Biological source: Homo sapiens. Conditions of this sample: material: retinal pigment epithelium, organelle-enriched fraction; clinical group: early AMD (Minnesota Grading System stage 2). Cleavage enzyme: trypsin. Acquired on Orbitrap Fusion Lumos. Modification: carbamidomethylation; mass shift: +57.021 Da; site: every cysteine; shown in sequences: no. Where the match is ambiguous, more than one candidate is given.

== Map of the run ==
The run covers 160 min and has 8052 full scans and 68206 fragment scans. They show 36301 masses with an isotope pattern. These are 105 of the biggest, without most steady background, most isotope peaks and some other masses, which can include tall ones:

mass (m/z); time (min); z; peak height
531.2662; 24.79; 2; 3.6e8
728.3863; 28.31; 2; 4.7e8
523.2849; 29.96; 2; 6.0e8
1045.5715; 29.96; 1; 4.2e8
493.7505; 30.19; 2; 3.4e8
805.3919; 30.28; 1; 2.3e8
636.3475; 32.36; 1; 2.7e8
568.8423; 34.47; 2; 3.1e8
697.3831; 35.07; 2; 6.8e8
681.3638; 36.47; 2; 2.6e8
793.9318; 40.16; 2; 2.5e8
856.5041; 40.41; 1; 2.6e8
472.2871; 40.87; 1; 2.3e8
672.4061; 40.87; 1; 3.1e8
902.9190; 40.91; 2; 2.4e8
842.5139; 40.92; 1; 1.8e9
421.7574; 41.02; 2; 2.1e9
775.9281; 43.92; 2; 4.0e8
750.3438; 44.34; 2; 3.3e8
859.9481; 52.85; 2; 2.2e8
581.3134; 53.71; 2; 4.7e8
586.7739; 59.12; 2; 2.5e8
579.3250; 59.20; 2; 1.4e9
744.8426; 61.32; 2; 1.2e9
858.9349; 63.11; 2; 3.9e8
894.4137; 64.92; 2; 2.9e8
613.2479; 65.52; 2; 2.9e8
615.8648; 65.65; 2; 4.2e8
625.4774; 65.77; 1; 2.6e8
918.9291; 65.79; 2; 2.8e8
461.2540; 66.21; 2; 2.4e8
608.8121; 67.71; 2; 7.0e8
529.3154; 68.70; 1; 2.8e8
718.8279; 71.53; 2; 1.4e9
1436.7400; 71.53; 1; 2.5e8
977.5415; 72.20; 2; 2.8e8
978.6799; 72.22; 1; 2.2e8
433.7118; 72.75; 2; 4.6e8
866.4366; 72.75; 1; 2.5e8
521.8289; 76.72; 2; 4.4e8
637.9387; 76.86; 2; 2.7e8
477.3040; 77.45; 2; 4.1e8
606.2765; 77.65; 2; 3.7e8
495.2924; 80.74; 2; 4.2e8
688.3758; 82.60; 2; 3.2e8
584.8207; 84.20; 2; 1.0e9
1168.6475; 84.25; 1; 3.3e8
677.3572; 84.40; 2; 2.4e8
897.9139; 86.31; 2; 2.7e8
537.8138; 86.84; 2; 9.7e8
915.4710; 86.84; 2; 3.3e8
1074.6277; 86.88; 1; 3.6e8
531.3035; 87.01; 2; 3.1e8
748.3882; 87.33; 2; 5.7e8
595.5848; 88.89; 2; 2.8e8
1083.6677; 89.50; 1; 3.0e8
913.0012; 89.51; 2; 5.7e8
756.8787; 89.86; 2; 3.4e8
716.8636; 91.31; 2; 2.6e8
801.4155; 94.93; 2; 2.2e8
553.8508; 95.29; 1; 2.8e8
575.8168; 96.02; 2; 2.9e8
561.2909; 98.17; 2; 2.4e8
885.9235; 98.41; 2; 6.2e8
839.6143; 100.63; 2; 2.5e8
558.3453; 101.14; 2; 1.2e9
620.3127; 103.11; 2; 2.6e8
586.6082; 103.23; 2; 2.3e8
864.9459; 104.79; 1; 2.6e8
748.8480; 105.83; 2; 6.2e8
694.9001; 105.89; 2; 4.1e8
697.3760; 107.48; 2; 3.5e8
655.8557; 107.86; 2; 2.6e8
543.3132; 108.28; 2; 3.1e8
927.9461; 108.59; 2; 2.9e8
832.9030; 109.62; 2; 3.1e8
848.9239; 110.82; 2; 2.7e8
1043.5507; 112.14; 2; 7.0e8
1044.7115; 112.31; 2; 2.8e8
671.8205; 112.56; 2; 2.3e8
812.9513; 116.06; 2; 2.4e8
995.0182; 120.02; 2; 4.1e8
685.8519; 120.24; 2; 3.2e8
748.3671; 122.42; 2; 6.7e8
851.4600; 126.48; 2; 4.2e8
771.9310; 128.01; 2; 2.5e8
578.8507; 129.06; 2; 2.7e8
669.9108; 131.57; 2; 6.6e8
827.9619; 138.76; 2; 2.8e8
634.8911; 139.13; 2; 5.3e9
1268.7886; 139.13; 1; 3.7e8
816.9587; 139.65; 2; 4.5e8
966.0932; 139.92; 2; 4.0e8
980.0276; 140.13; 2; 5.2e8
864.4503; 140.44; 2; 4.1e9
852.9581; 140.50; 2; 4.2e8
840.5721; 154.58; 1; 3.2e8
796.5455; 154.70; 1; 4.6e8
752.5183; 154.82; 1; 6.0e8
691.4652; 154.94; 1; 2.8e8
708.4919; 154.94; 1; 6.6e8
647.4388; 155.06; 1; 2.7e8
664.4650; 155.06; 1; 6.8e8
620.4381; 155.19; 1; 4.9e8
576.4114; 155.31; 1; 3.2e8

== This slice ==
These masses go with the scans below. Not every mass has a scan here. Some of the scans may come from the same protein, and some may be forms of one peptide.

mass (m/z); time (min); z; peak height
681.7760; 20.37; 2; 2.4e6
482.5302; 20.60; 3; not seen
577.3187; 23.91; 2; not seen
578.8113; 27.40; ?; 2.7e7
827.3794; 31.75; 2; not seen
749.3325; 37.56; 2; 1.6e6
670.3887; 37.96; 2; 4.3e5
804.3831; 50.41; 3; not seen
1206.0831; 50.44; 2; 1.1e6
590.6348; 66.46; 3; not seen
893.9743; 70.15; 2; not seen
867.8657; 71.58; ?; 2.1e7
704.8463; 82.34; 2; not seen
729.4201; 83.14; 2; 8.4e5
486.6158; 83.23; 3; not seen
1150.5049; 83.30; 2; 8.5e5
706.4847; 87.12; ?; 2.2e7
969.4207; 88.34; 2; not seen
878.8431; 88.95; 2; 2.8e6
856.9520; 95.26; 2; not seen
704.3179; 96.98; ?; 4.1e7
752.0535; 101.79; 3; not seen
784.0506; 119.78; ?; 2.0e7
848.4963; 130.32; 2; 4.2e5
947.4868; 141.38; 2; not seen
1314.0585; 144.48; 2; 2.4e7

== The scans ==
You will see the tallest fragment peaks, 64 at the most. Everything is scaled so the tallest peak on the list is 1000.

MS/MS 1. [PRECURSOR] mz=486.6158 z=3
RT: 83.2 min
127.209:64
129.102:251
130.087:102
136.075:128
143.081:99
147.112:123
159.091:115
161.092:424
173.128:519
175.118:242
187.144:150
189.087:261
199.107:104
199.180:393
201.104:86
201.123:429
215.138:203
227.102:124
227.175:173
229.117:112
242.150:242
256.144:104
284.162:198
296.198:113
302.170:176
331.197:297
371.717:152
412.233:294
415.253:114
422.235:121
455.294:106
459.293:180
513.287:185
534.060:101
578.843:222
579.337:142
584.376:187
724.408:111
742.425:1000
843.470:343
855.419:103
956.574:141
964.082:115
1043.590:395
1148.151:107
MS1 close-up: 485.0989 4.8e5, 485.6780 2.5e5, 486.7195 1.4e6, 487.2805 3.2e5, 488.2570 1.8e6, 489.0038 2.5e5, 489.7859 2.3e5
Fragment ions:
mz,ion
147.112,y1
331.197,y3
459.293,y4
742.425,y6
371.717,y6++
843.470,y7
422.235,y7++
1043.590,y9
578.843,y10++
189.087,b2
302.170,b3
415.253,b4
129.102,y1-H2O
130.087,y1-NH3
724.408,y6-H2O
513.287,y9-H2O++
284.162,b3-H2O
161.092,a2
173.128,int(SI-CO)
187.144,int(LT-CO)
199.107,int(TP)
199.180,int(II-CO)
201.123,int(SI)
215.138,int(LT)
227.175,int(II)
412.233,int(PWK)
159.091,immonium W
Candidate peptides:
#1 TSIISLTPWKPSK (99%)

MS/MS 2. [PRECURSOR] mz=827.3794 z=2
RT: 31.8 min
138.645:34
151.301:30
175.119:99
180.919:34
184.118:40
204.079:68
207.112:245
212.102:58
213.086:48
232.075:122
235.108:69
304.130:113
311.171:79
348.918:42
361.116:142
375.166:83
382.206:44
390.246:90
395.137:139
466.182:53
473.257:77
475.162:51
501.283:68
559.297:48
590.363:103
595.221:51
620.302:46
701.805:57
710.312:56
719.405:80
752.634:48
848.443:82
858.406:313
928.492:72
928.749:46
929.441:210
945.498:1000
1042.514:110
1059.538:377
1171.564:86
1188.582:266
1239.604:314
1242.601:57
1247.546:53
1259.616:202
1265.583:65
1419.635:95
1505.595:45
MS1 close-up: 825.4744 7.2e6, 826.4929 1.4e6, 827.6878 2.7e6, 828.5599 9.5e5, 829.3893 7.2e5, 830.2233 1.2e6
Fragment ions:
mz,ion
175.119,y1
390.246,y3
590.363,y5
719.405,y6
848.443,y7
945.498,y8
473.257,y8++
1059.538,y9
1188.582,y10
1259.616,y11
1419.635,y12
235.108,b2
395.137,b3
466.182,b4
595.221,b5
1042.514,y9-NH3
1171.564,y10-NH3
1242.601,y11-NH3
701.805,y12-NH3++
207.112,a2
204.079,int(CA-CO)
212.102,int(NP)
232.075,int(CA)
361.116,int(CAE)
475.162,int(CAEN)
Candidate peptides:
#1 SFCAENPEETVSKR (99%)

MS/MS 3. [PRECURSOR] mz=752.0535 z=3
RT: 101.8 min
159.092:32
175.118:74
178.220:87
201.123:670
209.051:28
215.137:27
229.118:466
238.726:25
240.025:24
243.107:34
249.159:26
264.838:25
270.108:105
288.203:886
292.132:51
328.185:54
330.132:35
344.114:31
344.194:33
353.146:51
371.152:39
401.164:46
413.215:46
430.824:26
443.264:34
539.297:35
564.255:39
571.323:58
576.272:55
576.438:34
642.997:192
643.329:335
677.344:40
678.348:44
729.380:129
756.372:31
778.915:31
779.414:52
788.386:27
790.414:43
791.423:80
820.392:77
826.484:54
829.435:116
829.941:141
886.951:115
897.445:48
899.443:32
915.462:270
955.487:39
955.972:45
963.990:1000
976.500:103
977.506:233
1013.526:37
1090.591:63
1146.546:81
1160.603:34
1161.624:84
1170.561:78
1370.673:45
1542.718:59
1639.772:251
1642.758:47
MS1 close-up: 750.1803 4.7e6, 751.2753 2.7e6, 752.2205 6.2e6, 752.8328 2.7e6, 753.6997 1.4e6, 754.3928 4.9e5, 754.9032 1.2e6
Fragment ions:
mz,ion
175.118,y1
288.203,y2
571.323,y5
826.484,y7
729.380,y13++
778.915,y14++
829.435,y15++
886.951,y16++
915.462,y17++
963.990,y18++
642.997,y18+++
1013.526,y19++
229.118,b2
328.185,b3
955.487,y18-NH3++
201.123,a2
270.108,int(PGD)
643.329,y18+++ 13C
779.414,y14++ 13C
829.941,y15++ 13C
Candidate peptides:
#1 DLVPGDTVCLSVGDRVPADLR (99%)

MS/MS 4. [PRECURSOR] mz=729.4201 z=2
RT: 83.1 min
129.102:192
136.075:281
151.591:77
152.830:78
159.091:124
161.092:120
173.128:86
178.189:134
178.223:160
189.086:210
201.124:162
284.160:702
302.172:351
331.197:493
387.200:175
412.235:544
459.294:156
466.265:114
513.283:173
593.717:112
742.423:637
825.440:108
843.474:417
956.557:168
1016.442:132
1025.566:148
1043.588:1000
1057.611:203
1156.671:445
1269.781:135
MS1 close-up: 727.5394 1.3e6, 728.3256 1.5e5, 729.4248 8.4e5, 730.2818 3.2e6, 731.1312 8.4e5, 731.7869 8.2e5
The same neutral mass as scan 1, in a different charge state and at about the same time. The peaks in common include scan 1's b2, b3, y3, y4, y6, y7 and y9.
Fragment ions:
mz,ion
331.197,y3
459.294,y4
742.423,y6
843.474,y7
956.557,y8
1043.588,y9
1156.671,y10
189.086,b2
302.172,b3
129.102,y1-H2O
1025.566,y9-H2O
284.160,b3-H2O
161.092,a2
173.128,int(SI-CO)
201.124,int(SI)
412.235,int(PWK)
513.283,int(TPWK)
159.091,immonium W
Candidate peptides:
#1 TSIISLTPWKPSK (99%)

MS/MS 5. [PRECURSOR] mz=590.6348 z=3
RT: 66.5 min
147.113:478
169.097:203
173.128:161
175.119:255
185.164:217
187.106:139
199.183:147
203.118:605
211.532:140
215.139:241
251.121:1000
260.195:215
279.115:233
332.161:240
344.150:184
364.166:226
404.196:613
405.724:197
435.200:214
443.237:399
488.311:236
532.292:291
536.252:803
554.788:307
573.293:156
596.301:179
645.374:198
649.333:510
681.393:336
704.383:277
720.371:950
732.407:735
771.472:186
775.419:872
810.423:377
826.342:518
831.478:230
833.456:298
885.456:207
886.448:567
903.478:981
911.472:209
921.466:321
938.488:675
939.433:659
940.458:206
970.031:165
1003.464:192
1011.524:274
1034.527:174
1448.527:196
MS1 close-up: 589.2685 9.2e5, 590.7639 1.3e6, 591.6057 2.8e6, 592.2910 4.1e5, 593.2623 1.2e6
Fragment ions:
mz,ion
147.113,y1
404.196,y3
532.292,y4
645.374,y5
732.407,y6
831.478,y7
826.342,b7
939.433,b8
885.456,parent++
Candidate peptides:
#1 AMDHIEELVSLKPCK (99%)
Likely co-fragmented peptide: FMQASEDLLK (2+), giving y2 260.195, b2 279.115, y4 488.311, y6 704.383, y7 775.419, y8 903.478

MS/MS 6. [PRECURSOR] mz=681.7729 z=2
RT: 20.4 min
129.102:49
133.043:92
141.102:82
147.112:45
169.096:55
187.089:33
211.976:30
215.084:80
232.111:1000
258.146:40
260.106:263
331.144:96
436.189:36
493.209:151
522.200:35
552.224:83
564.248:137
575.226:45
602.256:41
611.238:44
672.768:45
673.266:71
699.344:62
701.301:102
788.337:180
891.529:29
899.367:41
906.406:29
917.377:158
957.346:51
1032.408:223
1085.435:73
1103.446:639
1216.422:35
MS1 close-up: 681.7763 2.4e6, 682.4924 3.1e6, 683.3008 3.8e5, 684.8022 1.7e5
Fragment ions:
mz,ion
147.112,y1
436.189,y3
493.209,y4
564.248,y5
701.301,y6
788.337,y7
917.377,y8
1032.408,y9
1103.446,y10
552.224,y10++
260.106,b2
331.144,b3
1216.422,b11
129.102,y1-H2O
258.146,y2-H2O
899.367,y8-H2O
1085.435,y10-H2O
133.043,a1
232.111,a2
672.768,parent-H2O++
673.266,parent-NH3++
Candidate peptides:
#1 CVADESHAGCEK (99%)

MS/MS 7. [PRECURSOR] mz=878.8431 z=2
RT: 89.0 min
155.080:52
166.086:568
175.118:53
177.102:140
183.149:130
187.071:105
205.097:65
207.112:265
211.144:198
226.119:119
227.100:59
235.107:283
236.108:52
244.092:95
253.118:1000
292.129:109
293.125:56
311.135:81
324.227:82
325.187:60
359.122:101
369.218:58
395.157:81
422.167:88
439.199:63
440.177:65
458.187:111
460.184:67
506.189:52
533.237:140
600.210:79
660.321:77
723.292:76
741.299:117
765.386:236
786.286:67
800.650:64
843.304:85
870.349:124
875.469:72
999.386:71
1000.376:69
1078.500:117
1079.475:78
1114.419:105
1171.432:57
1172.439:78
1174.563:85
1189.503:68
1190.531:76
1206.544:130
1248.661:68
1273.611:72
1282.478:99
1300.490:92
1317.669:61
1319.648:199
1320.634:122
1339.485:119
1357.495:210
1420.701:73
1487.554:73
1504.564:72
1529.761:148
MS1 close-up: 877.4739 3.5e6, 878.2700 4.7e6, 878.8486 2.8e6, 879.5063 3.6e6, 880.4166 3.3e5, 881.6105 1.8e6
Fragment ions:
mz,ion
166.086,y1
253.118,y2
155.080,b2
458.187,b5
741.299,b8
870.349,b9
999.386,b10
1114.419,b11
1171.432,b12
1300.490,b13
1357.495,b14
1504.564,b15
235.107,y2-H2O
439.199,y4-H2O
311.135,b4-H2O
440.177,b5-H2O
723.292,b8-H2O
1282.478,b13-H2O
1339.485,b14-H2O
177.102,int(GF-CO)
187.071,int(EG)
205.097,int(GF)
227.100,int(PE)
244.092,int(GEG)
292.129,int(GFS)
600.210,int(PEEED)
1172.439,b12 13C
Candidate peptides:
#1 GPSSEGPEEEDGEGFSF (99%)

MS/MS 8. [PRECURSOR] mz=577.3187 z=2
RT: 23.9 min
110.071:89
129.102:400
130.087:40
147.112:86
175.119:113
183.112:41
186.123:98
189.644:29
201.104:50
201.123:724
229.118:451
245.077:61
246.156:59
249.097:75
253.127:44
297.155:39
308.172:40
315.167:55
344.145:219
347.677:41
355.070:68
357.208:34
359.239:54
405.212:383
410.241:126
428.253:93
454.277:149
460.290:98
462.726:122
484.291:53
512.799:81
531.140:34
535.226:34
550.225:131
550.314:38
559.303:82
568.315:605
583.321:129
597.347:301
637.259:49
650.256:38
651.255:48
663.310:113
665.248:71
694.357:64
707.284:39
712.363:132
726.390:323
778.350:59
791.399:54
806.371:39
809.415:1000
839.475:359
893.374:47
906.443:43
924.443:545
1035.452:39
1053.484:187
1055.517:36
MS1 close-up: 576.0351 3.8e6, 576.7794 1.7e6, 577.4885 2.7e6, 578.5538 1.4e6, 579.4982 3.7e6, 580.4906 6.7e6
Fragment ions:
mz,ion
175.119,y1
246.156,y2
359.239,y3
460.290,y4
597.347,y5
726.390,y6
839.475,y7
484.291,y8++
512.799,y9++
315.167,b3
428.253,b4
694.357,b6
347.677,b6++
297.155,b3-H2O
410.241,b4-H2O
568.315,parent-H2O++
110.071,immonium H
Candidate peptides:
#1 EGKLEHTLAR (99%)

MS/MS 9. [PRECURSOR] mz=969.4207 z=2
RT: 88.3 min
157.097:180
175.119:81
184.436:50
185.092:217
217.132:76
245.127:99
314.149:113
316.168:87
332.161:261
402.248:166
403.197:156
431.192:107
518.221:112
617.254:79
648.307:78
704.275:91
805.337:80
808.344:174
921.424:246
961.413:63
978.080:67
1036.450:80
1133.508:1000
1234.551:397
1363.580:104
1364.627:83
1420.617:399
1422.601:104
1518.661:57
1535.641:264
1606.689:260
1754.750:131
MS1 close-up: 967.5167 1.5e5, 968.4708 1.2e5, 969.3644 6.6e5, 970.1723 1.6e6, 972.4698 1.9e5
Fragment ions:
mz,ion
175.119,y1
402.248,y3
648.307,y5
808.344,y6
921.424,y7
1036.450,y8
1133.508,y9
1234.551,y10
1363.580,y11
1420.617,y12
1535.641,y13
1606.689,y14
185.092,b2
332.161,b3
403.197,b4
518.221,b5
704.275,b7
805.337,b8
314.149,b3-H2O
157.097,a2
217.132,int(PF-CO)
245.127,int(PF)
431.192,int(PFAD)
617.254,int(PFADGE)
Candidate peptides:
#1 SPFADGETPDICMDNIR (99%)

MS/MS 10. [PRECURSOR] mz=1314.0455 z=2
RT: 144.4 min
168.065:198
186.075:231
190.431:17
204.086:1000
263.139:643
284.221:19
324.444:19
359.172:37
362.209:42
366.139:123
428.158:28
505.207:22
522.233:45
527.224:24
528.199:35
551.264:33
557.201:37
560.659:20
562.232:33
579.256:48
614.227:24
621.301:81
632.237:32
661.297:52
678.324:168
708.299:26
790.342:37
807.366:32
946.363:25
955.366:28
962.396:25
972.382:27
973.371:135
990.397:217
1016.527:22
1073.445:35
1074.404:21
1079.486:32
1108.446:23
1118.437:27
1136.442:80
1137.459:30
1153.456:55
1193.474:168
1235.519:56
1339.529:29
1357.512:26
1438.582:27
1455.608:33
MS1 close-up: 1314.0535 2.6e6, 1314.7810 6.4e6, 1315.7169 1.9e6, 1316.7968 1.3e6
Fragment ions:
mz,ion
505.207,b4
1339.529,b11
359.172,y3-H2O
1118.437,y18-NH3++
Candidate peptides:
#1 MELMFAEWEDGERFSFEDSDR isolated at M+1 (40%)

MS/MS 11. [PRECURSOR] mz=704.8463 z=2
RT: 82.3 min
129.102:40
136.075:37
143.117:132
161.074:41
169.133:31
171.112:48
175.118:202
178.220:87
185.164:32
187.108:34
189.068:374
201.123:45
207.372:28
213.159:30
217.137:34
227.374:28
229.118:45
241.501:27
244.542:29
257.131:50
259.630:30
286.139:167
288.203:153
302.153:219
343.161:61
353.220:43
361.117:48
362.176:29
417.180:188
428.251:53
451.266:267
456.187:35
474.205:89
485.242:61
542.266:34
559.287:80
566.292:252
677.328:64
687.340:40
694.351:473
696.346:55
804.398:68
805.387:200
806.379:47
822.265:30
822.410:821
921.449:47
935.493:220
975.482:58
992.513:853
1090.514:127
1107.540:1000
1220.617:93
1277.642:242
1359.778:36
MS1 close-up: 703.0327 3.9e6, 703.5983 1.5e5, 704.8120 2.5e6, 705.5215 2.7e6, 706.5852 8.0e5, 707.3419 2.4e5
Fragment ions:
mz,ion
175.118,y1
288.203,y2
451.266,y3
566.292,y4
694.351,y5
822.410,y6
935.493,y7
992.513,y8
1107.540,y9
1220.617,y10
1277.642,y11
189.068,b2
302.153,b3
417.180,b4
474.205,b5
677.328,y5-NH3
804.398,y6-H2O
805.387,y6-NH3
975.482,y8-NH3
1090.514,y9-NH3
456.187,b5-H2O
161.074,a2
143.117,int(GL-CO)
171.112,int(GL)
201.123,int(LD-CO)
229.118,int(LD)
286.139,int(GLD)
343.161,int(GLDG)
136.075,immonium Y
Candidate peptides:
#1 MGLDGLQQDYIR (99%)

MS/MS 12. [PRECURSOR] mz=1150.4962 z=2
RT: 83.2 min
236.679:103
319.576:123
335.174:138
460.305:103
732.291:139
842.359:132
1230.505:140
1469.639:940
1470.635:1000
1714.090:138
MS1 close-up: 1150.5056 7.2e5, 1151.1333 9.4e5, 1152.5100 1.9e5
Fragment ions:
mz,ion
842.359,y7
1230.505,y10
1469.639,y13
732.291,b6
1470.635,y13 13C
Candidate peptides:
#1 MLDEQDVPAAEQMCFETSAK (60%)

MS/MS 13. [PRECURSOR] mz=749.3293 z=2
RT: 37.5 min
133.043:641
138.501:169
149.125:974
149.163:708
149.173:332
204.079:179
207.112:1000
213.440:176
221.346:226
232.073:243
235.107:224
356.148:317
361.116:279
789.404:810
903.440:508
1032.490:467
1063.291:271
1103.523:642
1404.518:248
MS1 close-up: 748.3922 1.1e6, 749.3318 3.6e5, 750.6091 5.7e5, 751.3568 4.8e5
Relative to scan 2, the neutral mass is about 156.10 Da lighter. The peaks in common include that scan's b2. Shifted by that mass: scan 2's y8 to 789.404 (y7 here), y9 to 903.440 (y8 here), y10 to 1032.490 (y9 here), y11 to 1103.523 (y10 here).
Fragment ions:
mz,ion
789.404,y7
903.440,y8
1032.490,y9
1103.523,y10
235.107,b2
207.112,a2
204.079,int(CA-CO)
232.073,int(CA)
356.148,int(PEE)
361.116,int(CAE)
133.043,immonium C(cam)
Candidate peptides:
#1 SFCAENPEETVSK (90%)

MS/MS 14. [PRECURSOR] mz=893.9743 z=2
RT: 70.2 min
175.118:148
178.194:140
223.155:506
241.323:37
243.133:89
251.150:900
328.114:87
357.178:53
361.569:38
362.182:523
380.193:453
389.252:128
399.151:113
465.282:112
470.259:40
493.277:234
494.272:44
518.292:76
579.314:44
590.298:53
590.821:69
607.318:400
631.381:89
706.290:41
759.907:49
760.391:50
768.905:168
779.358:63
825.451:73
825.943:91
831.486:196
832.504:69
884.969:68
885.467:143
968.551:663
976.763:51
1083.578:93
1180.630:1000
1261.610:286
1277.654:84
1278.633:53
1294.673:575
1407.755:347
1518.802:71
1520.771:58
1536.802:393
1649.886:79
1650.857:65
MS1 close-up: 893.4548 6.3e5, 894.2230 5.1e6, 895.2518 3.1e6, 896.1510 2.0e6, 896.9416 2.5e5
Fragment ions:
mz,ion
175.118,y1
389.252,y3
518.292,y4
631.381,y5
831.486,y7
968.551,y8
1083.578,y9
1180.630,y10
590.821,y10++
1294.673,y11
1407.755,y12
1536.802,y13
768.905,y13++
1649.886,y14
825.451,y14++
251.150,b2
380.193,b3
493.277,b4
607.318,b5
1277.654,y11-NH3
1518.802,y13-H2O
760.391,y13-NH3++
362.182,b3-H2O
590.298,b5-NH3
223.155,a2
465.282,a4
884.969,parent-H2O++
885.467,parent-NH3++
243.133,int(LE)
357.178,int(EIN)
470.259,int(LEIN)
Candidate peptides:
#1 HLEINPDHSIIETLR (99%)

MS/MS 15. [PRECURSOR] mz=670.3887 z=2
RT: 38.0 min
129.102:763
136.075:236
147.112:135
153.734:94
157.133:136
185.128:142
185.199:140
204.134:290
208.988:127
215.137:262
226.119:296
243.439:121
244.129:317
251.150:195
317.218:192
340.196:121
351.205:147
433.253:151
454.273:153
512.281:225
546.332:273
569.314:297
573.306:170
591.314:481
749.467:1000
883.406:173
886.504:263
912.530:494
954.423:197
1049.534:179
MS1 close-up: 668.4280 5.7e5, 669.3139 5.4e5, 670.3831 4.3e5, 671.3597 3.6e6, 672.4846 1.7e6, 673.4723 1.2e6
Fragment ions:
mz,ion
147.112,y1
204.134,y2
317.218,y3
454.273,y4
749.467,y7
912.530,y8
185.128,b2
591.314,b5
886.504,b8
512.281,b9++
129.102,y1-H2O
573.306,b5-H2O
157.133,a2
244.129,int(DK)
251.150,int(HI)
433.253,int(PVVH)
136.075,immonium Y
Candidate peptides:
#1 LADKYPVVHIGK (99%)

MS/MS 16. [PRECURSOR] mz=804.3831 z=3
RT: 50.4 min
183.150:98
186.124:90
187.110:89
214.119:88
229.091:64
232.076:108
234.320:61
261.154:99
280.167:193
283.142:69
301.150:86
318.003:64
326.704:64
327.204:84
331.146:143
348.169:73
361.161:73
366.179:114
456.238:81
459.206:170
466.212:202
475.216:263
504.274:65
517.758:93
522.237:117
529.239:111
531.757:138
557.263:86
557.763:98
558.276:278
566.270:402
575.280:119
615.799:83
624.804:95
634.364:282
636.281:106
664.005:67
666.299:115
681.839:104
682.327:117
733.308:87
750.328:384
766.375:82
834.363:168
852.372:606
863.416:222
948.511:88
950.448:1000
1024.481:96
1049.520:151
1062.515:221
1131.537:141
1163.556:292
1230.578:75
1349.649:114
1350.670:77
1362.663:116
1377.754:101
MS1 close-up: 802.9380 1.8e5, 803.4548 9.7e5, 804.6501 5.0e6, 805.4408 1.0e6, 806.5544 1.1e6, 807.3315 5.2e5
Fragment ions:
mz,ion
261.154,y2
522.237,y4
636.281,y5
750.328,y6
863.416,y7
950.448,y8
1049.520,y9
1163.556,y10
1349.649,y12
366.179,b3
529.239,b4
666.299,b5
852.372,b7
475.216,b8++
1062.515,b9
531.757,b9++
575.280,b10++
624.804,b11++
1362.663,b12
681.839,b12++
733.308,y6-NH3
348.169,b3-H2O
834.363,b7-H2O
466.212,b8-H2O++
1131.537,b10-H2O
566.270,b10-H2O++
1230.578,b11-H2O
615.799,b11-H2O++
766.375,b14-NH3++
186.124,int(VN-CO)
187.110,int(SV)
214.119,int(VN)
Candidate peptides:
#1 EVHYHGEPISVNVSINNCTNK (99%)

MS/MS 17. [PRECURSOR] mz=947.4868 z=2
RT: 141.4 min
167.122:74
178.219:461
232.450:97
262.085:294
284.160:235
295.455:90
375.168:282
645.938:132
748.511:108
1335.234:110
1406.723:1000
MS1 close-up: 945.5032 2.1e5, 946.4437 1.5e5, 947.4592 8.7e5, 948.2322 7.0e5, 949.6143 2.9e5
Fragment ions:
mz,ion
1406.723,y11
262.085,b2
375.168,b3
Candidate peptides:
#1 TCLIPLFVLCNYQPR (60%)

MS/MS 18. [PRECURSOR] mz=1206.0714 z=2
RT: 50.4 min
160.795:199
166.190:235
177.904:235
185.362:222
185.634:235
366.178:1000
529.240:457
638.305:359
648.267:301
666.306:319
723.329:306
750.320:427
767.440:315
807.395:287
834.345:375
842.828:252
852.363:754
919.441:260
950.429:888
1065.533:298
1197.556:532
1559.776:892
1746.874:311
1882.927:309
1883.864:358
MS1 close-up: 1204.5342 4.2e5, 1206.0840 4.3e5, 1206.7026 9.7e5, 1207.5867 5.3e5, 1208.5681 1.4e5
Same neutral mass as scan 16, at another charge and at about the same time. Recurring here: that scan's b3, b4, b5, b7, y6 and y8.
Fragment ions:
mz,ion
750.320,y6
950.429,y8
1559.776,y14
1882.927,y17
366.178,b3
529.240,b4
666.306,b5
723.329,b6
852.363,b7
834.345,b7-H2O
638.305,a5
1197.556,parent-NH3++
Candidate peptides:
#1 EVHYHGEPISVNVSINNCTNK (90%)

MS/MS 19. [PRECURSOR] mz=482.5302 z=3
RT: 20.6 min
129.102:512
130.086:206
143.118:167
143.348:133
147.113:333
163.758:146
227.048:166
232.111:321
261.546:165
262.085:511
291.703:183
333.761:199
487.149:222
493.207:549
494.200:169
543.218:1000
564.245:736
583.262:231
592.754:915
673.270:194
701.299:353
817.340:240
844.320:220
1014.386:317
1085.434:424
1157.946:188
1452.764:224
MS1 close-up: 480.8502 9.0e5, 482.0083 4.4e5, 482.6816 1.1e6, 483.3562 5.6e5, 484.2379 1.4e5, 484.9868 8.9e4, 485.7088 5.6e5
Relative to scan 6, this peptide measures about 83.04 Da heavier. Shared peaks include that scan's y1, y4, y5 and y6.
Fragment ions:
mz,ion
147.113,y1
493.207,y4
564.245,y5
701.299,y6
1014.386,y9
1085.434,y10
543.218,y10++
592.754,y11++
262.085,b2
129.102,y1-H2O
130.086,y1-NH3
Candidate peptides:
#1 TCVAD(-18.01)ESHAGCEK (55%)
#2 TCVADES(-18.01)HAGCEK (20%)
#3 TCVADE(-18.01)SHAGCEK (10%)
Positional isomers that this scan does not fully resolve.

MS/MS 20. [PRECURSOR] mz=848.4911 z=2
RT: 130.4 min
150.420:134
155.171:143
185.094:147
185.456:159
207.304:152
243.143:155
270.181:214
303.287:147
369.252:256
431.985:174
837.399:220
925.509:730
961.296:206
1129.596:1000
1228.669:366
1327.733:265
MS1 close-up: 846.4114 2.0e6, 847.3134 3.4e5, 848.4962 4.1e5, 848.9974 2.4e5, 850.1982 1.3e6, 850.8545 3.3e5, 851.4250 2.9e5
Fragment ions:
mz,ion
925.509,y9
1129.596,y11
1228.669,y12
1327.733,y13
270.181,b3
369.252,b4
Candidate peptides:
#1 IGVVVVGFPATPLAEAR (90%)

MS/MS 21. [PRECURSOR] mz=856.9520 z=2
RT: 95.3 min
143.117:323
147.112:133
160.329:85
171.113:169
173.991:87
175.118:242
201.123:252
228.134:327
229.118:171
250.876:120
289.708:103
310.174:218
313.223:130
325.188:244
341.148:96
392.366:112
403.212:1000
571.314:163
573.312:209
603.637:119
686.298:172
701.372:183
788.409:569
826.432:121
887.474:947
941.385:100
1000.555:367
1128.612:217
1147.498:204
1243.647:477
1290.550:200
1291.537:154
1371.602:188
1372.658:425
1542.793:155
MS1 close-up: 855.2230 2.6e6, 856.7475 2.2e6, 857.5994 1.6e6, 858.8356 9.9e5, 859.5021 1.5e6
Fragment ions:
mz,ion
175.118,y1
403.212,y3
573.312,y5
701.372,y6
788.409,y7
887.474,y8
1000.555,y9
1128.612,y10
1243.647,y11
1542.793,y14
171.113,b2
228.134,b3
826.432,b8
143.117,a2
Candidate peptides:
#1 AVGLEDQIVSQGIPMR (99%)

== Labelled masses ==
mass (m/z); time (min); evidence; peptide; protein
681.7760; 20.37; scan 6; CVADESHAGCEK; ALB of Bos taurus, a contaminant
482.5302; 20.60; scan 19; TCVAD(-18.01)ESHAGCEK (site uncertain); ALB of Bos taurus, a contaminant
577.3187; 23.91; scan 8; EGKLEHTLAR; ATP2C1
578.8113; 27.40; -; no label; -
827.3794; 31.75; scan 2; SFCAENPEETVSKR; ARR3
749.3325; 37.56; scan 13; SFCAENPEETVSK; ARR3
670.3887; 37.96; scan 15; LADKYPVVHIGK; PLOD2
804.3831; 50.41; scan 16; EVHYHGEPISVNVSINNCTNK; ARR3
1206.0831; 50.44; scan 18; EVHYHGEPISVNVSINNCTNK; ARR3
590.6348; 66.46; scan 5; AMDHIEELVSLKPCK; VPS8
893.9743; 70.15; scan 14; HLEINPDHSIIETLR; HSP90AA1
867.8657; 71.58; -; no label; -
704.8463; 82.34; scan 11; MGLDGLQQDYIR; ATP2C1
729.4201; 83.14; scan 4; TSIISLTPWKPSK; EVI2B
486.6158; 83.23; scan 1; TSIISLTPWKPSK; EVI2B
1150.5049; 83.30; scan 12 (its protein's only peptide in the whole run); MLDEQDVPAAEQMCFETSAK (uncertain); RAB20, if the peptide is right (rests on one peptide)
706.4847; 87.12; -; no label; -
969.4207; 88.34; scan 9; SPFADGETPDICMDNIR; EVI2B
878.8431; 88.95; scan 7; GPSSEGPEEEDGEGFSF; MXRA7
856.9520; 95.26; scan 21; AVGLEDQIVSQGIPMR; KMO
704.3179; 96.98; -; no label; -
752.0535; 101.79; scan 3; DLVPGDTVCLSVGDRVPADLR; ATP2C1
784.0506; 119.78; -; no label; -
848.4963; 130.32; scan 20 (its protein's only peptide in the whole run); IGVVVVGFPATPLAEAR; SPTLC3 (rests on one peptide)
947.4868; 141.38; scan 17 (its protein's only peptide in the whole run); TCLIPLFVLCNYQPR (uncertain); SLC29A3, if the peptide is right (rests on one peptide)
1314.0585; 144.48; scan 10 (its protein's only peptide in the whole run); MELMFAEWEDGERFSFEDSDR isolated at M+1 (only a guess); ZSWIM8, if the peptide is right (rests on one peptide)

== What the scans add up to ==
- Scans 1, 4 and 9: 2 peptides of Protein EVI2B (EVI2B, P34910). These scans cover residues 242-258 and 267-279 of its 448 residues.
- Scans 2, 13, 16 and 18: 3 peptides of Arrestin-C (ARR3, P36575). These scans cover residues 145-158 and 203-223 of its 388 residues.
- Scans 3, 8 and 11: 3 peptides of Calcium-transporting ATPase type 2C member 1 (ATP2C1, P98194). These scans cover residues 144-174 and 437-448 of its 919 residues.
- Scans 6 and 19: 2 peptides of Albumin (ALB, P02769, Bos taurus), a common contaminant. These scans cover residues 76-88 of its 607 residues.